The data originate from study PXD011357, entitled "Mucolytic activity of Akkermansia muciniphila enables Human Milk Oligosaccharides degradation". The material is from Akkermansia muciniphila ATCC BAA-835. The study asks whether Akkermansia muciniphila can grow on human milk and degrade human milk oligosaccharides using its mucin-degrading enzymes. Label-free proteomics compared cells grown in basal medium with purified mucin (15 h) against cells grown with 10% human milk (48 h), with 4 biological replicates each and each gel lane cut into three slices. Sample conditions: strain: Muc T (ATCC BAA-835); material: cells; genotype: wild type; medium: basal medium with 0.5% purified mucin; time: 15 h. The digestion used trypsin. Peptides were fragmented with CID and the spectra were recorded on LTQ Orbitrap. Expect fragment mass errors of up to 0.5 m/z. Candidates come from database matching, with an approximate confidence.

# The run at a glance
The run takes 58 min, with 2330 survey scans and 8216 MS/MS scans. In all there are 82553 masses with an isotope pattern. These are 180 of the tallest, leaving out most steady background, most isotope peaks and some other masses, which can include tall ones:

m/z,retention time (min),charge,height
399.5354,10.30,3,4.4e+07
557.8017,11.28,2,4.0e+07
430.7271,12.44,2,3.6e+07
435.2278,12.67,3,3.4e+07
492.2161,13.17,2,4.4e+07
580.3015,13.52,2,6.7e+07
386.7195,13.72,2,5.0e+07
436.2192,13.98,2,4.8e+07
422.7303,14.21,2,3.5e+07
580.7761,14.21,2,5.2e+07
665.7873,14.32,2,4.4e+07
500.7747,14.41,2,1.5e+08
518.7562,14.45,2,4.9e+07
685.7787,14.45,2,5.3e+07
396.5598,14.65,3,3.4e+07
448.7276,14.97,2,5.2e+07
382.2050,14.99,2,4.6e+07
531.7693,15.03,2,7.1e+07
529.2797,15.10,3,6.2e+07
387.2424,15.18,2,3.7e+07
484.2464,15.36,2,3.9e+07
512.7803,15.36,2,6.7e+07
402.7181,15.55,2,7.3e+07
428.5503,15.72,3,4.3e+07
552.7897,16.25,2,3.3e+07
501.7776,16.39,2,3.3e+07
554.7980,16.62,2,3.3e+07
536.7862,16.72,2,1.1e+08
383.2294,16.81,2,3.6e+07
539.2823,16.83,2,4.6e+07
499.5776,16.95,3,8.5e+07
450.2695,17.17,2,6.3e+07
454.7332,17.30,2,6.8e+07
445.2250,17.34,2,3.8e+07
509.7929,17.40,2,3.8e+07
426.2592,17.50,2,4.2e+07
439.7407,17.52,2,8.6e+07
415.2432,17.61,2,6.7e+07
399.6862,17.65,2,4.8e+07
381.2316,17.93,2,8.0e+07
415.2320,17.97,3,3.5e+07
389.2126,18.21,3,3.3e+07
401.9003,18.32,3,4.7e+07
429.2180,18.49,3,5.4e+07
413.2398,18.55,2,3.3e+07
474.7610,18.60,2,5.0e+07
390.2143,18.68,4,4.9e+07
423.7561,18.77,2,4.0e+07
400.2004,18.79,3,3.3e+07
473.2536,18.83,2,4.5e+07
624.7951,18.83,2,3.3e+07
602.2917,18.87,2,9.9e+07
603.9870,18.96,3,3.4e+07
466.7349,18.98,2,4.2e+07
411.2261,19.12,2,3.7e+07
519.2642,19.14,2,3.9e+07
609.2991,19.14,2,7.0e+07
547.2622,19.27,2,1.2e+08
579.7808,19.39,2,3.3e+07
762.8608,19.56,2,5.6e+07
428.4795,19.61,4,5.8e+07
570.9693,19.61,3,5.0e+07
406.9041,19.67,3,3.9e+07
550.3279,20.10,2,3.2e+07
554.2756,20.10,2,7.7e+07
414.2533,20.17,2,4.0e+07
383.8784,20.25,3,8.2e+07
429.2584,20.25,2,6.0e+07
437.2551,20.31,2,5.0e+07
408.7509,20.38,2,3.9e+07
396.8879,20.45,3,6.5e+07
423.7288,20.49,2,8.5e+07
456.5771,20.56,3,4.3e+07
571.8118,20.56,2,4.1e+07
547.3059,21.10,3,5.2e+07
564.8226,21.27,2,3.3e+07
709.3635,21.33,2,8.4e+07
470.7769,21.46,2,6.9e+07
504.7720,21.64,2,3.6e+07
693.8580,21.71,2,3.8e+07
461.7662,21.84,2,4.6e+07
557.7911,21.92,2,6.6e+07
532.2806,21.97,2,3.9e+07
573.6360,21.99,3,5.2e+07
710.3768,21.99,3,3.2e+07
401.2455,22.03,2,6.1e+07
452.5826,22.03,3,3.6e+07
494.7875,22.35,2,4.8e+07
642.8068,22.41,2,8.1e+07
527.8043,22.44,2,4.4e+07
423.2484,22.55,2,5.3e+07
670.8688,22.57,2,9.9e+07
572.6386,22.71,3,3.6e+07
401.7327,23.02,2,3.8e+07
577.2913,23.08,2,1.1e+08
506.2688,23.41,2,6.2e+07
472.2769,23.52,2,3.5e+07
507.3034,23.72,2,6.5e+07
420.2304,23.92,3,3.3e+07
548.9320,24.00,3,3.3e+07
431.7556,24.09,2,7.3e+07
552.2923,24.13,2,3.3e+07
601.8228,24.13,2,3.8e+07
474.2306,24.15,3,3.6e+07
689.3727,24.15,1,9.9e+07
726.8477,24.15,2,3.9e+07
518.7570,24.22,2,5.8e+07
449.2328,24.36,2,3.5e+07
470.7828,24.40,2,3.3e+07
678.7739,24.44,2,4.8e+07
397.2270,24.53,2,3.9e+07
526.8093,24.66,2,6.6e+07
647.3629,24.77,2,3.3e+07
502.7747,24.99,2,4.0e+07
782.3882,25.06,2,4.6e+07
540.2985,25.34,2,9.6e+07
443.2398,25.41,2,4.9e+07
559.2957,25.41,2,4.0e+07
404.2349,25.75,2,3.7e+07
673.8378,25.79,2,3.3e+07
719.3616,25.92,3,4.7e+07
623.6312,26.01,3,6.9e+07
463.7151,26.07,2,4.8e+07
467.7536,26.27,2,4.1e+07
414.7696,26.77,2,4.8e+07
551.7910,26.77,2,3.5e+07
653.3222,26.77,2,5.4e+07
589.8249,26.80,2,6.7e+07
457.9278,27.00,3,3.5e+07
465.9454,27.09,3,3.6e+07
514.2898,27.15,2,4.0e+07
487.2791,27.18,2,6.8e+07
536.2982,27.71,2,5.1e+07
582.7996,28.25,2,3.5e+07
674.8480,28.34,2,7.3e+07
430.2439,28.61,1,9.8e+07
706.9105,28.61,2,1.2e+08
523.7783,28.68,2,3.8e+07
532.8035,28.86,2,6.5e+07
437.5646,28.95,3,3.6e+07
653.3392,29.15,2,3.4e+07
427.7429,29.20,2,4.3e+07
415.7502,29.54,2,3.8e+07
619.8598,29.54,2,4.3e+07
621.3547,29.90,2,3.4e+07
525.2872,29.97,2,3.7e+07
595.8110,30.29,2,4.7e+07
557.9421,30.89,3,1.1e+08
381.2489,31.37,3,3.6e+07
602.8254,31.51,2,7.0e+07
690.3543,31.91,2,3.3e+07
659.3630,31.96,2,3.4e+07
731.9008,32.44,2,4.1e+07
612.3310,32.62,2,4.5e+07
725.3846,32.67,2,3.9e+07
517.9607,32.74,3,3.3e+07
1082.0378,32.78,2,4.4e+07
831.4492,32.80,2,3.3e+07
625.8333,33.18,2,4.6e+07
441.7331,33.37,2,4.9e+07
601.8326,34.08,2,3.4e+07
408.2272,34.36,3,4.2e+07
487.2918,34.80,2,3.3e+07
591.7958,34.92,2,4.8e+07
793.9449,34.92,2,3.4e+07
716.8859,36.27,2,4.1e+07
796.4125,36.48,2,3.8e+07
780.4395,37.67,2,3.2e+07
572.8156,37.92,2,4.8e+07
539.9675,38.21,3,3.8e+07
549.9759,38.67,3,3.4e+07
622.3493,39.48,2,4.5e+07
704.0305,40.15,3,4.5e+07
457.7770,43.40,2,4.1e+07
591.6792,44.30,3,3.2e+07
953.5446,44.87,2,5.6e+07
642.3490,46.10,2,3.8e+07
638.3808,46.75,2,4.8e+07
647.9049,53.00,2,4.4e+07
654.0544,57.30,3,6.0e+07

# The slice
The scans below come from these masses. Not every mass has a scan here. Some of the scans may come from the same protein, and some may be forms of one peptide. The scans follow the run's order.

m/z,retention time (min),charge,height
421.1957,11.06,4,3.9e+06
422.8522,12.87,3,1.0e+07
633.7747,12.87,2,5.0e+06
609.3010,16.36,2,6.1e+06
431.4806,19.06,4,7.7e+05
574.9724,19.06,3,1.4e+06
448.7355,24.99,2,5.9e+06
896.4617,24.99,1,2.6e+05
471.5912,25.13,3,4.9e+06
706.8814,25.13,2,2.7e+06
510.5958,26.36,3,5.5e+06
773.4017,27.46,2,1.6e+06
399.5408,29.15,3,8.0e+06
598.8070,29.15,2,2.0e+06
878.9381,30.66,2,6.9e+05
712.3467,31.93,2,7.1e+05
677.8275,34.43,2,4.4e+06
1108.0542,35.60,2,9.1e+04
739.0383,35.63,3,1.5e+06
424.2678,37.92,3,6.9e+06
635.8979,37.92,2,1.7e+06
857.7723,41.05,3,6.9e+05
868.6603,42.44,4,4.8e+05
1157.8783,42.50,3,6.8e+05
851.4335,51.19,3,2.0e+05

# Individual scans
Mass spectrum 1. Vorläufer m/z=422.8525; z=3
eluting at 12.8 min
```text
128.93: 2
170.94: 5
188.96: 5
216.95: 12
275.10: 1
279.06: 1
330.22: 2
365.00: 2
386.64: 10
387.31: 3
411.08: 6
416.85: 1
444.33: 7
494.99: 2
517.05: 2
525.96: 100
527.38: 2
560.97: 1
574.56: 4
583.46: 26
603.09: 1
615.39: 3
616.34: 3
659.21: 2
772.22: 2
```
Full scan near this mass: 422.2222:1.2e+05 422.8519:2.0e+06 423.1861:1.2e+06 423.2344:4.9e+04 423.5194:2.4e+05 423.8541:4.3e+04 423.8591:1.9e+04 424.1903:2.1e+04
Match: TDYDLSC(cam)HQK - almost certain, 99%
Interpreted peaks:
188.96,a2+
216.95,b2+
275.10,y2+
386.64,y6++
444.33,y7++
494.99,b4+
525.96,y8++
583.46,y9++
659.21,y5+
772.22,y6+

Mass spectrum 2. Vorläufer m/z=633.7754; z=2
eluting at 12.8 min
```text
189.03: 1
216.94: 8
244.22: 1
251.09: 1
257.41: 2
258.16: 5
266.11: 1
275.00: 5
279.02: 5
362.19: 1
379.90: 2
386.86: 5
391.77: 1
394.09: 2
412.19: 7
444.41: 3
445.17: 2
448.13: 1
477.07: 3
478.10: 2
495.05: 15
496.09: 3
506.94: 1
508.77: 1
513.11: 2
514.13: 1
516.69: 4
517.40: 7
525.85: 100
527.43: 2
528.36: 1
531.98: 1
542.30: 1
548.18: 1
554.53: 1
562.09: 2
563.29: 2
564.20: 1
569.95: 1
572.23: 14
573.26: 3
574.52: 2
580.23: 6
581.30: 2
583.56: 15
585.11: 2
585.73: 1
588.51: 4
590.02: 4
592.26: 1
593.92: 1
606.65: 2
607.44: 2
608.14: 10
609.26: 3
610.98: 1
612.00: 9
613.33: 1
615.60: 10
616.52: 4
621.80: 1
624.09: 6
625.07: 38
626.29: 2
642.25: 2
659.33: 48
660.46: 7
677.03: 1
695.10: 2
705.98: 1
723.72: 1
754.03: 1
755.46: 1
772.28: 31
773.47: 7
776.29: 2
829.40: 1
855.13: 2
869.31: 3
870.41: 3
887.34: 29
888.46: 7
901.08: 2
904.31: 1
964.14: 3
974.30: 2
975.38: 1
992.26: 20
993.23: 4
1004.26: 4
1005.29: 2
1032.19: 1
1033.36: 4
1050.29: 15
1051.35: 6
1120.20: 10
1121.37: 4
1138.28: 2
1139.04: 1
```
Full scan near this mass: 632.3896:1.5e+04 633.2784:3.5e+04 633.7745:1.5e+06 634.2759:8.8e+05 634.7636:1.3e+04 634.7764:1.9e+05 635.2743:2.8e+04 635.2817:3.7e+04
Same neutral mass as scan 1, in a different charge state and at about the same time. Shared peaks include that scan's b2+, b4+, y2+, y5+, y6+, y8++ and y9++.
Match: TDYDLSC(cam)HQK - almost certain, 99%
Interpreted peaks:
216.94,b2+
258.16,y2-NH3+
275.00,y2+
379.90,b3+
412.19,y3+
477.07,b4-H2O+
495.05,b4+
496.09,b4+ iso1
525.85,y8++
572.23,y4+
573.26,y4+ iso1
583.56,y9++
590.02,b5-H2O+
608.14,b5+
609.26,b5+ iso1
625.07,parent-H2O++
642.25,y5-NH3+
659.33,y5+
660.46,y5+ iso1
772.28,y6+
773.47,y6+ iso1
855.13,b7+
869.31,y7-H2O+
887.34,y7+
888.46,y7+ iso1
974.30,b8-H2O+
975.38,b8-H2O+ iso1
992.26,b8+
993.23,b8+ iso1
1033.36,y8-NH3+
1050.29,y8+
1051.35,y8+ iso1
1120.20,b9+
1121.37,b9+ iso1

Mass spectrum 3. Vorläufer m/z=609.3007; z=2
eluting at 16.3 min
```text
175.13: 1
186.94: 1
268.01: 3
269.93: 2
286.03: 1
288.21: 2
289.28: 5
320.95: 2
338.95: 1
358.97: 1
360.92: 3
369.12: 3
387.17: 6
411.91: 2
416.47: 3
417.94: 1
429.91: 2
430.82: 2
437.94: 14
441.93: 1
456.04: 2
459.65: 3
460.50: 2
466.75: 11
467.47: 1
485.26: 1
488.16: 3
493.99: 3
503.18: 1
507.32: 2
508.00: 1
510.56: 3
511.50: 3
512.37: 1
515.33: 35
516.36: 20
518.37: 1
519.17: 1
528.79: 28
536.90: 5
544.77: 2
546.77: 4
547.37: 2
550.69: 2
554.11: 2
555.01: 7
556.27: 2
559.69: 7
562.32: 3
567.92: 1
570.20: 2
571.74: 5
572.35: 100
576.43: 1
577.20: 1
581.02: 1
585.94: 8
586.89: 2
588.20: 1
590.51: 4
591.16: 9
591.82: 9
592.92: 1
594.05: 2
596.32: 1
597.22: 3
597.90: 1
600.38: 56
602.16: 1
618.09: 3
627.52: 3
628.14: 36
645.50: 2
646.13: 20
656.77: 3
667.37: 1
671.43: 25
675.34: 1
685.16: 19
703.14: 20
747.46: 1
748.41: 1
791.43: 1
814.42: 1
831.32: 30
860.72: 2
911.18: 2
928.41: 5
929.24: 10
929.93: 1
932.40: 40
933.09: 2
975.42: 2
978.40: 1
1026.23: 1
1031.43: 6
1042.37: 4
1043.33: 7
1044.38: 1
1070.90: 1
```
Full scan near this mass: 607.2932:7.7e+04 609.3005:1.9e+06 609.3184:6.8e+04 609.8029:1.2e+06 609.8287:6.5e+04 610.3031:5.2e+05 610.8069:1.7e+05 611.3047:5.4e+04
Match: VSVTC(cam)VGPENR - almost certain, 99%
Interpreted peaks:
268.01,b3-H2O+
289.28,y2+
369.12,b4-H2O+
387.17,b4+
466.75,y8++
515.33,y4+
547.37,b5+
559.69,y10++
572.35,y5+
600.38,parent-H2O++
628.14,b6-H2O+
646.13,b6+
671.43,y6+
685.16,b7-H2O+
703.14,b7+
831.32,y7+
929.24,b9+
932.40,y8+
1031.43,y9+
1043.33,b10+
1044.38,b10+ iso1

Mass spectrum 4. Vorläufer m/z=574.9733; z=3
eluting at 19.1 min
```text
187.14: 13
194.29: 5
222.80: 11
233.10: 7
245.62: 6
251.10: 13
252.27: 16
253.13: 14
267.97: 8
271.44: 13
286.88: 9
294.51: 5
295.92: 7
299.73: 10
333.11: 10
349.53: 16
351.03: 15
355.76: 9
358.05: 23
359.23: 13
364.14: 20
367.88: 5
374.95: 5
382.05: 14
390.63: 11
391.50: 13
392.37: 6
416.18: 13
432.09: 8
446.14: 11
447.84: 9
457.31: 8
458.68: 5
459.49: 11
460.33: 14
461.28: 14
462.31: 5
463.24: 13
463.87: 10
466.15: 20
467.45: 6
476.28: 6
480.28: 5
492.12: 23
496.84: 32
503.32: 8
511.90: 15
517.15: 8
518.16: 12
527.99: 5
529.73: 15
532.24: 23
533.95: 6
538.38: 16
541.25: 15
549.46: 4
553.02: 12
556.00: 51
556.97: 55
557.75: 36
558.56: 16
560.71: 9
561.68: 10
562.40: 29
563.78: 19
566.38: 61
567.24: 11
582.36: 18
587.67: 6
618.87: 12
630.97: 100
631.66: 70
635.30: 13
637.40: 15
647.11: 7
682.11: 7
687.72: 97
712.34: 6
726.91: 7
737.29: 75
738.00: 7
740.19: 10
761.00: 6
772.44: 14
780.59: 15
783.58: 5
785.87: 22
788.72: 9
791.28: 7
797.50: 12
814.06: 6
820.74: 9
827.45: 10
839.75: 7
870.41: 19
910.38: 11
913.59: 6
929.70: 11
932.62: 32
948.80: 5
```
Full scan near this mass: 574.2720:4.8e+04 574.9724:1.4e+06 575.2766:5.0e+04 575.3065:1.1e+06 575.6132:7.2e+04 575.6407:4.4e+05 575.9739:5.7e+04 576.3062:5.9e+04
Match: YSVLVESEKQADKAR - almost certain, 98%
Interpreted peaks:
233.10,b2-H2O+
251.10,b2+
463.24,b4+
517.15,y9++ or b14+++
562.40,b5+
582.36,b10++
630.97,y11++
687.72,y12++
737.29,y13++
780.59,y14++

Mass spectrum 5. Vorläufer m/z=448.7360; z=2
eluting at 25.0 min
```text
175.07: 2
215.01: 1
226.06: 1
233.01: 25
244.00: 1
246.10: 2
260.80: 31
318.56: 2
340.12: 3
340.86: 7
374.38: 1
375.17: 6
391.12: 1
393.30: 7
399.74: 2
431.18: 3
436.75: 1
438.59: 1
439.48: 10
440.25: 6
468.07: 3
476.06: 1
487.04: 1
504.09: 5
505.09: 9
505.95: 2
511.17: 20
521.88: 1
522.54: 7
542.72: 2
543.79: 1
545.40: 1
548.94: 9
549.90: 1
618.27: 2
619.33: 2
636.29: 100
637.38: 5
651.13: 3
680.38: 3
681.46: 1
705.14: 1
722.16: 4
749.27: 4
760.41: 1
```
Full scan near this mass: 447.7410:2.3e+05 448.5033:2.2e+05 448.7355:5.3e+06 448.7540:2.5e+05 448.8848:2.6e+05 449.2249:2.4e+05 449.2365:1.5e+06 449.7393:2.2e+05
Match: FINEFAR - almost certain, 99%
Interpreted peaks:
233.01,a2+
246.10,y2+
260.80,b2+
393.30,y3+
439.48,parent-H2O++
505.09,y4-NH3+
505.95,y4-NH3+ iso1
636.29,y5+
637.38,y5+ iso1
651.13,b5+
722.16,b6+
749.27,y6+

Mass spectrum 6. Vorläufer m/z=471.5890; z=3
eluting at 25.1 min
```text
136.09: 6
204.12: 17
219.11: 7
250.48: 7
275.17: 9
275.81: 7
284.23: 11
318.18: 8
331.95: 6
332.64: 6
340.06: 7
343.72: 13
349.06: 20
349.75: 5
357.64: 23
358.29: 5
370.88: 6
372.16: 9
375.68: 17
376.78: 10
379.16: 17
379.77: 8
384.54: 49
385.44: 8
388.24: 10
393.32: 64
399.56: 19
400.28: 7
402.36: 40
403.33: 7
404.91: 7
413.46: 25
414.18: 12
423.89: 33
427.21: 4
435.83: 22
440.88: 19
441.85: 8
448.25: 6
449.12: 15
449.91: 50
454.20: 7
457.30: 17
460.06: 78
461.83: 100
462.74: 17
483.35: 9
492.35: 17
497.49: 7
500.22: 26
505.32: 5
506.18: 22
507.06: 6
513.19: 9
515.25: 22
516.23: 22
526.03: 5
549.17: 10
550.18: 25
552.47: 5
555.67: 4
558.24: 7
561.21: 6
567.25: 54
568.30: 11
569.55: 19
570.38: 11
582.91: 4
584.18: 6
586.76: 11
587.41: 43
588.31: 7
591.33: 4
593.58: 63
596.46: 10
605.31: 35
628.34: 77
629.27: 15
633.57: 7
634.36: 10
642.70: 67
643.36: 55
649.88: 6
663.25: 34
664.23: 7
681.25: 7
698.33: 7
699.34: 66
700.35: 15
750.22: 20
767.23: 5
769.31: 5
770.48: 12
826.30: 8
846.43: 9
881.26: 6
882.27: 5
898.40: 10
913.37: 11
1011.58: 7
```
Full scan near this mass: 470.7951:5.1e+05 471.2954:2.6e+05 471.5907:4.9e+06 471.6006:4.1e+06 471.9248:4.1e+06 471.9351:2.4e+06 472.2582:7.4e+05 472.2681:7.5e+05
Match: KTAAQYYAQLAGK - almost certain, 99%
Interpreted peaks:
136.09,imm Y
204.12,y2+
275.17,y3+
372.16,b4+
375.68,y7++
388.24,y4+
414.18,b7++
449.12,b8++
457.30,y8++
500.22,b5+
513.19,b9++
516.23,y5+
587.41,y6+
588.31,y6+ iso1
596.46,b11-H2O++
605.31,b11++
642.70,y12++
663.25,b6+
664.23,b6+ iso1
750.22,y7+
826.30,b7+
913.37,y8+

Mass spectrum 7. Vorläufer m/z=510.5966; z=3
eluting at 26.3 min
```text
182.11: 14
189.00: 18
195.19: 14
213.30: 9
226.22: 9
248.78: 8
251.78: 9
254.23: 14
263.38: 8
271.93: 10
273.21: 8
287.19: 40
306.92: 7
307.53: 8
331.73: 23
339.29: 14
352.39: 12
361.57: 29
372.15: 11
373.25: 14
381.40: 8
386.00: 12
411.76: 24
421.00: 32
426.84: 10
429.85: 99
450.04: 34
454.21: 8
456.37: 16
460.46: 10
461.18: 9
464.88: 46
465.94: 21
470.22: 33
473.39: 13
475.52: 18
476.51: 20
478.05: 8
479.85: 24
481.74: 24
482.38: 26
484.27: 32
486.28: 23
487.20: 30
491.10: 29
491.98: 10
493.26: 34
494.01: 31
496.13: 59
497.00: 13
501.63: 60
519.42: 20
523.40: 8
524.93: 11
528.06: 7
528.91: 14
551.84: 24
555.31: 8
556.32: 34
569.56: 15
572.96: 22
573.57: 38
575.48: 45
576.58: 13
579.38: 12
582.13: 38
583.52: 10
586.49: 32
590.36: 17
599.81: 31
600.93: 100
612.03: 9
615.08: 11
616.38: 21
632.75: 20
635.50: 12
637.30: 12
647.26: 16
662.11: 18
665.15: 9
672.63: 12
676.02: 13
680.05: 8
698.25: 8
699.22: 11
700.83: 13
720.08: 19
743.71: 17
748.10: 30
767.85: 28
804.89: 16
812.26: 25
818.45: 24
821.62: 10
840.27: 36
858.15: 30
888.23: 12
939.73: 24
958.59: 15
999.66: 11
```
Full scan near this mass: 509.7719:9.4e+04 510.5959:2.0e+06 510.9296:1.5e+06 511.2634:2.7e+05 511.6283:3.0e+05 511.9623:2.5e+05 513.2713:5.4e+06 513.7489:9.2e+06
Match: EHIHILDVPDGER - more likely than not, 70%; EHIHLLDVPDGER - less likely, 30%
Interpreted peaks, assuming the first:
248.78,b6+++
361.57,y3+
429.85,b7++
476.51,y4+
528.06,b9++
573.57,y5+
632.75,y11++
672.63,y6+
743.71,b6+

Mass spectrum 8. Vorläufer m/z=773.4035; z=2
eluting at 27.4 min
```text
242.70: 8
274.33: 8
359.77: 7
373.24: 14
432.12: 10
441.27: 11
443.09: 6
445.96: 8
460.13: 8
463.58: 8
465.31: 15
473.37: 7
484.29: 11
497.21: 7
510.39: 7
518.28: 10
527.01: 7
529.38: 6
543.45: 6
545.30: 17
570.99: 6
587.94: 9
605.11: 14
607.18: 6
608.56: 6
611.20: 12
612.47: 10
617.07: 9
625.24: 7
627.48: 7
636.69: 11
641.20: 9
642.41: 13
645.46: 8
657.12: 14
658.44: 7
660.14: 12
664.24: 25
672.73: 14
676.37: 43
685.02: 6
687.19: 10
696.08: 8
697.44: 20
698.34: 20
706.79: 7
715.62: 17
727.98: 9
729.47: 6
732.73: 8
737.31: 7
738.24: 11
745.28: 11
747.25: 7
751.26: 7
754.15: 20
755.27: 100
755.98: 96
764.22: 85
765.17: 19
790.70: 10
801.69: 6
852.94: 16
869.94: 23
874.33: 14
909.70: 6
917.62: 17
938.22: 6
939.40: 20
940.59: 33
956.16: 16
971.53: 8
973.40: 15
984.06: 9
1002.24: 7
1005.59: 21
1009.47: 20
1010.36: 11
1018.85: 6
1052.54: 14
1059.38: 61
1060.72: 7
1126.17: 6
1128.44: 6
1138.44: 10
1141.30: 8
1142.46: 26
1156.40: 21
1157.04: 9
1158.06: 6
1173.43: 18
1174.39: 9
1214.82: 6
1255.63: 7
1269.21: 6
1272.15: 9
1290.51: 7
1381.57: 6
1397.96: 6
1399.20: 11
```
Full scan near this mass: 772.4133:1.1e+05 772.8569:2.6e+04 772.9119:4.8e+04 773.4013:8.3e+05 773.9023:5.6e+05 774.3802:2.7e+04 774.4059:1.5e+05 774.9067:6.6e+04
Match: C(cam)LVNGQVVSEAELK - almost certain, 99%
Interpreted peaks:
373.24,b3+
443.09,y4-NH3+
460.13,y4+
527.01,b5-NH3+
636.69,y12++
676.37,y6+
754.15,b7-NH3+
764.22,parent-H2O++
874.33,y8+
939.40,b9-H2O+
1059.38,y10+
1156.40,y11-NH3+
1173.43,y11+
1174.39,y11+ iso1
1255.63,y12-NH3+
1381.57,b13-H2O+

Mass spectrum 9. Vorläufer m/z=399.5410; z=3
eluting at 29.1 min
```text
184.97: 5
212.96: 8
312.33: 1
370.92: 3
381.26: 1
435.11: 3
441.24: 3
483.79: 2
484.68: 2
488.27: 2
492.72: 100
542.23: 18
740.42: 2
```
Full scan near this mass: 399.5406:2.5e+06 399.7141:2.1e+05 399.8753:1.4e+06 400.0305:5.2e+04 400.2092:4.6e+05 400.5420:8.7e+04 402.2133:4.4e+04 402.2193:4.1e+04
Match: LVDEWLEHR - almost certain, 99%
Interpreted peaks:
212.96,b2+
370.92,y5++
435.11,y6++
441.24,y3+
483.79,y7-H2O++
492.72,y7++
542.23,y8++
740.42,y5+

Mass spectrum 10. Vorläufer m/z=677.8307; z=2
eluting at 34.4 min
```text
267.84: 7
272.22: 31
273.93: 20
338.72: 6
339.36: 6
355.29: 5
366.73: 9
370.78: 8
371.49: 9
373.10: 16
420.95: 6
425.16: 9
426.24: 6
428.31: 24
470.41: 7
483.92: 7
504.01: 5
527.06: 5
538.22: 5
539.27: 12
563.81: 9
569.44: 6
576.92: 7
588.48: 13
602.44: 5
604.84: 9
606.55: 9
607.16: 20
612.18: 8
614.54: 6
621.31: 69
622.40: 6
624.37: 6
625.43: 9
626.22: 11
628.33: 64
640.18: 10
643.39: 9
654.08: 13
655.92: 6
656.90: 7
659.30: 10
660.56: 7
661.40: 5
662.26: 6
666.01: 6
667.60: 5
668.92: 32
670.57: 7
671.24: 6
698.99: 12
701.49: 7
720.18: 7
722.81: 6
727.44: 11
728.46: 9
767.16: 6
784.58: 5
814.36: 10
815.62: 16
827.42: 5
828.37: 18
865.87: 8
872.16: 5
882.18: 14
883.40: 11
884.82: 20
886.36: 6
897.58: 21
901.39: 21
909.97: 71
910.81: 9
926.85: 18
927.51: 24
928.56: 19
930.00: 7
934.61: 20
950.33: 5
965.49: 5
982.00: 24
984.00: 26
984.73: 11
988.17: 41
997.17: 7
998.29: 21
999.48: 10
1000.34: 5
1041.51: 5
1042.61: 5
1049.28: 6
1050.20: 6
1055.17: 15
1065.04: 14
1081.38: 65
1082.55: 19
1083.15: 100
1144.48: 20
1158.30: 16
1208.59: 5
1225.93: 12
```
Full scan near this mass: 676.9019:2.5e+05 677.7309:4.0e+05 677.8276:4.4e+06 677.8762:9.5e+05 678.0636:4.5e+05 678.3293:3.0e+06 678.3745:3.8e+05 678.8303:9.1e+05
Match: LC(cam)FYDEVGVPR - almost certain, 99%
Interpreted peaks:
272.22,y2+
273.93,b2+
371.49,y3+
428.31,y4+
621.31,y10++
668.92,parent-H2O++
828.37,b6+
927.51,b7+
934.61,y8+
1081.38,y9+
1082.55,y9+ iso1

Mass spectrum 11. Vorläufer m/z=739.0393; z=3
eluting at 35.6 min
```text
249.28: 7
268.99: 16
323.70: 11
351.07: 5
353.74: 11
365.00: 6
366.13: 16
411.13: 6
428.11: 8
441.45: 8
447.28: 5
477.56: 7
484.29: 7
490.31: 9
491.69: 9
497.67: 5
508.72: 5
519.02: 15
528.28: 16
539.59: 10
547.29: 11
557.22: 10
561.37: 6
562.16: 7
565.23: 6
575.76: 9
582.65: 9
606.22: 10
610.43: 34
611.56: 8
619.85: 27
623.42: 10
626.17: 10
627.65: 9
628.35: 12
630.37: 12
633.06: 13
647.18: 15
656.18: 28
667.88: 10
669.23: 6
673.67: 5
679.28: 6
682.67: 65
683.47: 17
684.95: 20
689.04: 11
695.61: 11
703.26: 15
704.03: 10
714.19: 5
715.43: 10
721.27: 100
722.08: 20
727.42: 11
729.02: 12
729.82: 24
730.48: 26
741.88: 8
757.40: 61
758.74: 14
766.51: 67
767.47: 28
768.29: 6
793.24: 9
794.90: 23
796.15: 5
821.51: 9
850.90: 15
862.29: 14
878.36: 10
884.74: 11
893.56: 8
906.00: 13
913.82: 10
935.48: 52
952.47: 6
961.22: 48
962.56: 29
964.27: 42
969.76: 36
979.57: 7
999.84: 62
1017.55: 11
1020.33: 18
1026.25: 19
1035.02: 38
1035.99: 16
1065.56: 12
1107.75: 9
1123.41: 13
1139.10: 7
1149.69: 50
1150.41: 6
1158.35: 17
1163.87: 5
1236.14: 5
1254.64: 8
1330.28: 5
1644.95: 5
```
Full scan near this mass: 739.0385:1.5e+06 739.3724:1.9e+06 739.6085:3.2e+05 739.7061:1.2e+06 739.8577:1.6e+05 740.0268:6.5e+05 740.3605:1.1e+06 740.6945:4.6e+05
Match: LRADQVPAQSGMGFFYTGAAK - almost certain, 99%
Interpreted peaks:
447.28,y5+
490.31,b9++
575.76,y11++
610.43,y6+
611.56,y6+ iso1
682.67,y13++
729.82,b14++
757.40,y7+
935.48,b17++
961.22,y9+
962.56,b9-NH3+
964.27,b18++
979.57,b9+
999.84,b19++
1026.25,b20-H2O++
1035.02,b20++
1149.69,y11+
1254.64,b12+

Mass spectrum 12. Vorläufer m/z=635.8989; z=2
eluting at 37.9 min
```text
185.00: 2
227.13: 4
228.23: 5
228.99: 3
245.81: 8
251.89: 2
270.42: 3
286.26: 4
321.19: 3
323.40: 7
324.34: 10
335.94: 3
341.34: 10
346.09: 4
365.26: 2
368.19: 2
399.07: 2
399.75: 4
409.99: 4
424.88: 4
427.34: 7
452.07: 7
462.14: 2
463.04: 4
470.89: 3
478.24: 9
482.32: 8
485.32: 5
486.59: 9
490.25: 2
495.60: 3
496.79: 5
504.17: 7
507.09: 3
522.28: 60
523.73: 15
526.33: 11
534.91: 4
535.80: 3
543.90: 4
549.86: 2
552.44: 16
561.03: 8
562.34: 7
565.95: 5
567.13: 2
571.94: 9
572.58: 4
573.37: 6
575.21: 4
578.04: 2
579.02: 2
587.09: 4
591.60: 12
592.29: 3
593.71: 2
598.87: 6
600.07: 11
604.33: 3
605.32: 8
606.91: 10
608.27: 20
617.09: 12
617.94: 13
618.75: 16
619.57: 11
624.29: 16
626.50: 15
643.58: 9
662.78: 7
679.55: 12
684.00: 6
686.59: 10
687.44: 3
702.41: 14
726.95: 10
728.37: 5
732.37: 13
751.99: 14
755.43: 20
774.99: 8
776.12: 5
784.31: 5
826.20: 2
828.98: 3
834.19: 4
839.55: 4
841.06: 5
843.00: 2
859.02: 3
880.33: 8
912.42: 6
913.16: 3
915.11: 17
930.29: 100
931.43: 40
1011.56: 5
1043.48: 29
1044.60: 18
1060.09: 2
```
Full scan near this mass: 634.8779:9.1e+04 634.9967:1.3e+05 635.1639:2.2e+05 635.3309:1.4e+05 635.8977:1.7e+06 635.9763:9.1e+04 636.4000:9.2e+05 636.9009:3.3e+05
Match: VKLPFGIAQIGK - highly likely, 95%
Interpreted peaks:
228.23,b2+
324.34,b3-NH3+
341.34,b3+
522.28,y10++
624.29,b6-H2O+
686.59,y7+
687.44,y7+ iso1
755.43,b7+
930.29,y9+
931.43,y9+ iso1
1043.48,y10+
1044.60,y10+ iso1

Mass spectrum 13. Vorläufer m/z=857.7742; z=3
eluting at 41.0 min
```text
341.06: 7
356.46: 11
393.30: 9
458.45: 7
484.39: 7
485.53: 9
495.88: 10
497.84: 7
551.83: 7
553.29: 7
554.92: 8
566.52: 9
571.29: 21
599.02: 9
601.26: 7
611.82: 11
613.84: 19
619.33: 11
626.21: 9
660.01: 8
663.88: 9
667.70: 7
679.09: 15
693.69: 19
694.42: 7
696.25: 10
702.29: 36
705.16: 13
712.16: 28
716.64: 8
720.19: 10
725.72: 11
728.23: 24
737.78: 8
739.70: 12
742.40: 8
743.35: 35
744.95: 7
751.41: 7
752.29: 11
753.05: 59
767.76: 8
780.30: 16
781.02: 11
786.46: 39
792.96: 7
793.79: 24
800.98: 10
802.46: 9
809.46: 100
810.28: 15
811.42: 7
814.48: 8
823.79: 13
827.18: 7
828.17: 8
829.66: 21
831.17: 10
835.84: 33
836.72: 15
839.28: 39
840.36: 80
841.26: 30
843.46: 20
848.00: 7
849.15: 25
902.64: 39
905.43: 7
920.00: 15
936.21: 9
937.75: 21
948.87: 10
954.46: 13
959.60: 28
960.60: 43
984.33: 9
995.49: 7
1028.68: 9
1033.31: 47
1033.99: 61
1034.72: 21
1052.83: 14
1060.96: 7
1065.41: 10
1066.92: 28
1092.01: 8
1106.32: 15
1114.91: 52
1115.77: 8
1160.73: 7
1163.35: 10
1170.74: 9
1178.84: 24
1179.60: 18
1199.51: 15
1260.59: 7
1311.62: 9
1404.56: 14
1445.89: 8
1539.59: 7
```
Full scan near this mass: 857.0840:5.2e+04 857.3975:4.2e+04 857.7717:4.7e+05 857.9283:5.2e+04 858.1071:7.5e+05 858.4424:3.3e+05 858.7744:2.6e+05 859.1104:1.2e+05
Match: ITQYFDSVITPETYEKELAPAR - highly likely, 90%
Interpreted peaks:
702.29,y12++
751.41,b6-NH3+
753.05,y13++
786.46,y20+++
809.46,y14++
902.64,y16++
954.46,b8+
1033.99,y18++
1114.91,y19++ or b19++
1160.73,y10-NH3+
1199.51,b21++

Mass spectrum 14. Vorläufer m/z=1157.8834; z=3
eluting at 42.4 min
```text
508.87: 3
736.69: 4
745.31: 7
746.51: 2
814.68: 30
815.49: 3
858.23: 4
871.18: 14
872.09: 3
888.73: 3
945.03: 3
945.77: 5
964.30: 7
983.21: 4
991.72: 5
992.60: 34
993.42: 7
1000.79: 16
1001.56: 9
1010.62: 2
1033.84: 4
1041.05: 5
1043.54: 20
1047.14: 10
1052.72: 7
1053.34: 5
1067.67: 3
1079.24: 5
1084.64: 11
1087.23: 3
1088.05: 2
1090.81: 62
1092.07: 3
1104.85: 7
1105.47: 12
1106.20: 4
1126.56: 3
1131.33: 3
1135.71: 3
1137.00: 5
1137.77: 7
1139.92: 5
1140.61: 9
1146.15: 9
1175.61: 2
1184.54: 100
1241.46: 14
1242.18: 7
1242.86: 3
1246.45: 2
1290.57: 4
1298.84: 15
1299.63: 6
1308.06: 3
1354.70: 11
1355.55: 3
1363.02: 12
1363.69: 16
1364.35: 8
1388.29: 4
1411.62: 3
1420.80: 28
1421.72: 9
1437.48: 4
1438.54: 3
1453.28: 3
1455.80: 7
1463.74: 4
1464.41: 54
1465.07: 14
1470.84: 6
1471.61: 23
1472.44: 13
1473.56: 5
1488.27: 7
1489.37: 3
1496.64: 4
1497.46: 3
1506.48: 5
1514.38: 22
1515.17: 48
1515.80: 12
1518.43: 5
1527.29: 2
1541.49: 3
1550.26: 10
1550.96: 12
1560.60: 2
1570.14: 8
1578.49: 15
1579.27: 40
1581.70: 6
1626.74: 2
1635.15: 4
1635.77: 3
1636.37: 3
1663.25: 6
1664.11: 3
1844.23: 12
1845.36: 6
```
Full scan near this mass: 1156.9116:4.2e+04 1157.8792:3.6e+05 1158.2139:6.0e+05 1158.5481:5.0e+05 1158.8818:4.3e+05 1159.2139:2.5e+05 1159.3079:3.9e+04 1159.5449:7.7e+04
Match: TTIGATSDENDPNATGWLRPETAQSIFC(cam)QYK - almost certain, 99%
Interpreted peaks:
745.31,y5+
746.51,y5+ iso1
814.68,y13++
871.18,y14++
992.60,y16++
1000.79,b19++
1047.14,y28-H2O+++ or y28-NH3+++
1090.81,y29+++
1105.47,b11+
1135.71,y19++
1184.54,y20++ or b12-H2O+
1241.46,y21++
1298.84,y22++ or b25-H2O++
1363.02,y23++
1364.35,b26++
1420.80,y24++
1464.41,y25++
1471.61,y12+
1472.44,y12+ iso1
1515.17,y26++
1550.26,y27++
1570.14,y28-H2O++ or y28-NH3++
1578.49,y28++
1581.70,b29++
1663.25,b30++

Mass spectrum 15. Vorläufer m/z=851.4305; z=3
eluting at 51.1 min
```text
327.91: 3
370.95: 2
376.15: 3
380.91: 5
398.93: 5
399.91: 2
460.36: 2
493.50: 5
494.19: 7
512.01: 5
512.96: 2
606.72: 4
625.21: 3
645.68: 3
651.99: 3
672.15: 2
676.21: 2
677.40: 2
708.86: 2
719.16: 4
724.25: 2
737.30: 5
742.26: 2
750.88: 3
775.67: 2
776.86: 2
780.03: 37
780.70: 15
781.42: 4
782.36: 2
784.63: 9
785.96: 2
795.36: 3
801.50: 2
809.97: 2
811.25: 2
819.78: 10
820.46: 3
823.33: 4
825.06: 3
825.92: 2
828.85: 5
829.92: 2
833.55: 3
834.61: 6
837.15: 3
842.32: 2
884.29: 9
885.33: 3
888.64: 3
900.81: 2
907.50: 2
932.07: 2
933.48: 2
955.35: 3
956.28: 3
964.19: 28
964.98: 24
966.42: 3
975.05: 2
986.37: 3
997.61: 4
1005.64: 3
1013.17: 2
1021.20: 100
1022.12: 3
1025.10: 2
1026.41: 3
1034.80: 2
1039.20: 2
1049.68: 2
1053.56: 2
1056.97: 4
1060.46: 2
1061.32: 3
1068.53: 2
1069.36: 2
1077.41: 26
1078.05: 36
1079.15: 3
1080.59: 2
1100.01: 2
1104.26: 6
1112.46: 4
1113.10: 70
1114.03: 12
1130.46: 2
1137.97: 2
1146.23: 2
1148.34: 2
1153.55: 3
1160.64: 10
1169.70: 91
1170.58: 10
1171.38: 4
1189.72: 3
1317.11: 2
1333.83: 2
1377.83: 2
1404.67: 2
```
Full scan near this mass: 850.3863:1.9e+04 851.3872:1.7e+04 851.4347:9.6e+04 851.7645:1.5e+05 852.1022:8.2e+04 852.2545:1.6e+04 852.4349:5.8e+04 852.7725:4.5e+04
Match: TILAIIC(cam)EAYDEEELVDDKGKK - almost certain, 99%
Interpreted peaks:
327.91,b3+
380.91,b4-H2O+
398.93,b4+
399.91,b4+ iso1
512.01,b5+
512.96,b5+ iso1
625.21,b6+
672.15,y6-H2O+
780.03,y20+++
784.63,y13++
819.78,y14++
884.29,y15++ or y8-H2O+
964.19,y16++
1021.20,y17++
1077.41,y18++
1113.10,y19++
1148.34,b10+
1160.64,y20-H2O++ or y10+
1169.70,y20++

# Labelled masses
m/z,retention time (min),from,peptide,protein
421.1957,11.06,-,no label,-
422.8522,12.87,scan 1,TDYDLSC(cam)HQK,glycine--tRNA ligase (B2UMN6)
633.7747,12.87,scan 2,TDYDLSC(cam)HQK,glycine--tRNA ligase (B2UMN6)
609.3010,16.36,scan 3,VSVTC(cam)VGPENR,lpxC
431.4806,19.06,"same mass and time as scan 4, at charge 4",YSVLVESEKQADKAR,glycine--tRNA ligase (B2UMN6)
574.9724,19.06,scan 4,YSVLVESEKQADKAR,glycine--tRNA ligase (B2UMN6)
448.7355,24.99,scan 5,FINEFAR,lpxC
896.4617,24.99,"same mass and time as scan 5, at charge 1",FINEFAR,lpxC
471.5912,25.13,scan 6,KTAAQYYAQLAGK,glycine--tRNA ligase (B2UMN6)
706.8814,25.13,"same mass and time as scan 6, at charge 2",KTAAQYYAQLAGK,glycine--tRNA ligase (B2UMN6)
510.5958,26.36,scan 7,EHIHILDVPDGER (I or L uncertain),glycine--tRNA ligase (B2UMN6)
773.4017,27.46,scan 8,C(cam)LVNGQVVSEAELK,lpxC
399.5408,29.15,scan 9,LVDEWLEHR,glycine--tRNA ligase (B2UMN6)
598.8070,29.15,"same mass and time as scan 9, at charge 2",LVDEWLEHR,glycine--tRNA ligase (B2UMN6)
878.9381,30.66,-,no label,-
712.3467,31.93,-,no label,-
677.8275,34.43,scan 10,LC(cam)FYDEVGVPR,glycine--tRNA ligase (B2UMN6)
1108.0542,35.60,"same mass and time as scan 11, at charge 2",LRADQVPAQSGMGFFYTGAAK,glycine--tRNA ligase (B2UMN6)
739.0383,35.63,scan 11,LRADQVPAQSGMGFFYTGAAK,glycine--tRNA ligase (B2UMN6)
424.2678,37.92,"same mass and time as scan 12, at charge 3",VKLPFGIAQIGK,glycine--tRNA ligase (B2UMN6)
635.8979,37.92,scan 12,VKLPFGIAQIGK,glycine--tRNA ligase (B2UMN6)
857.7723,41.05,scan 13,ITQYFDSVITPETYEKELAPAR,lpxC
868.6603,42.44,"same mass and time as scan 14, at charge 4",TTIGATSDENDPNATGWLRPETAQSIFC(cam)QYK,glycine--tRNA ligase (B2UMN6)
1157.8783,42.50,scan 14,TTIGATSDENDPNATGWLRPETAQSIFC(cam)QYK,glycine--tRNA ligase (B2UMN6)
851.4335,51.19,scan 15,TILAIIC(cam)EAYDEEELVDDKGKK,glycine--tRNA ligase (B2UMN6)

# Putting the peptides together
- Scans 1, 2, 4, 6, 7, 9, 10, 11, 12, 14 and 15: 10 peptides of glycine--tRNA ligase (Amuc_1774, B2UMN6). These scans cover residues 104-124, 135-162, 205-235, 243-254, 289-321, 349-358 and 389-410 of its 525 residues.
- Scans 3, 5, 8 and 13: 4 peptides of Multifunctional fusion protein (lpxC, B2UNL5). These scans cover residues 157-189, 230-236 and 419-432 of its 438 residues.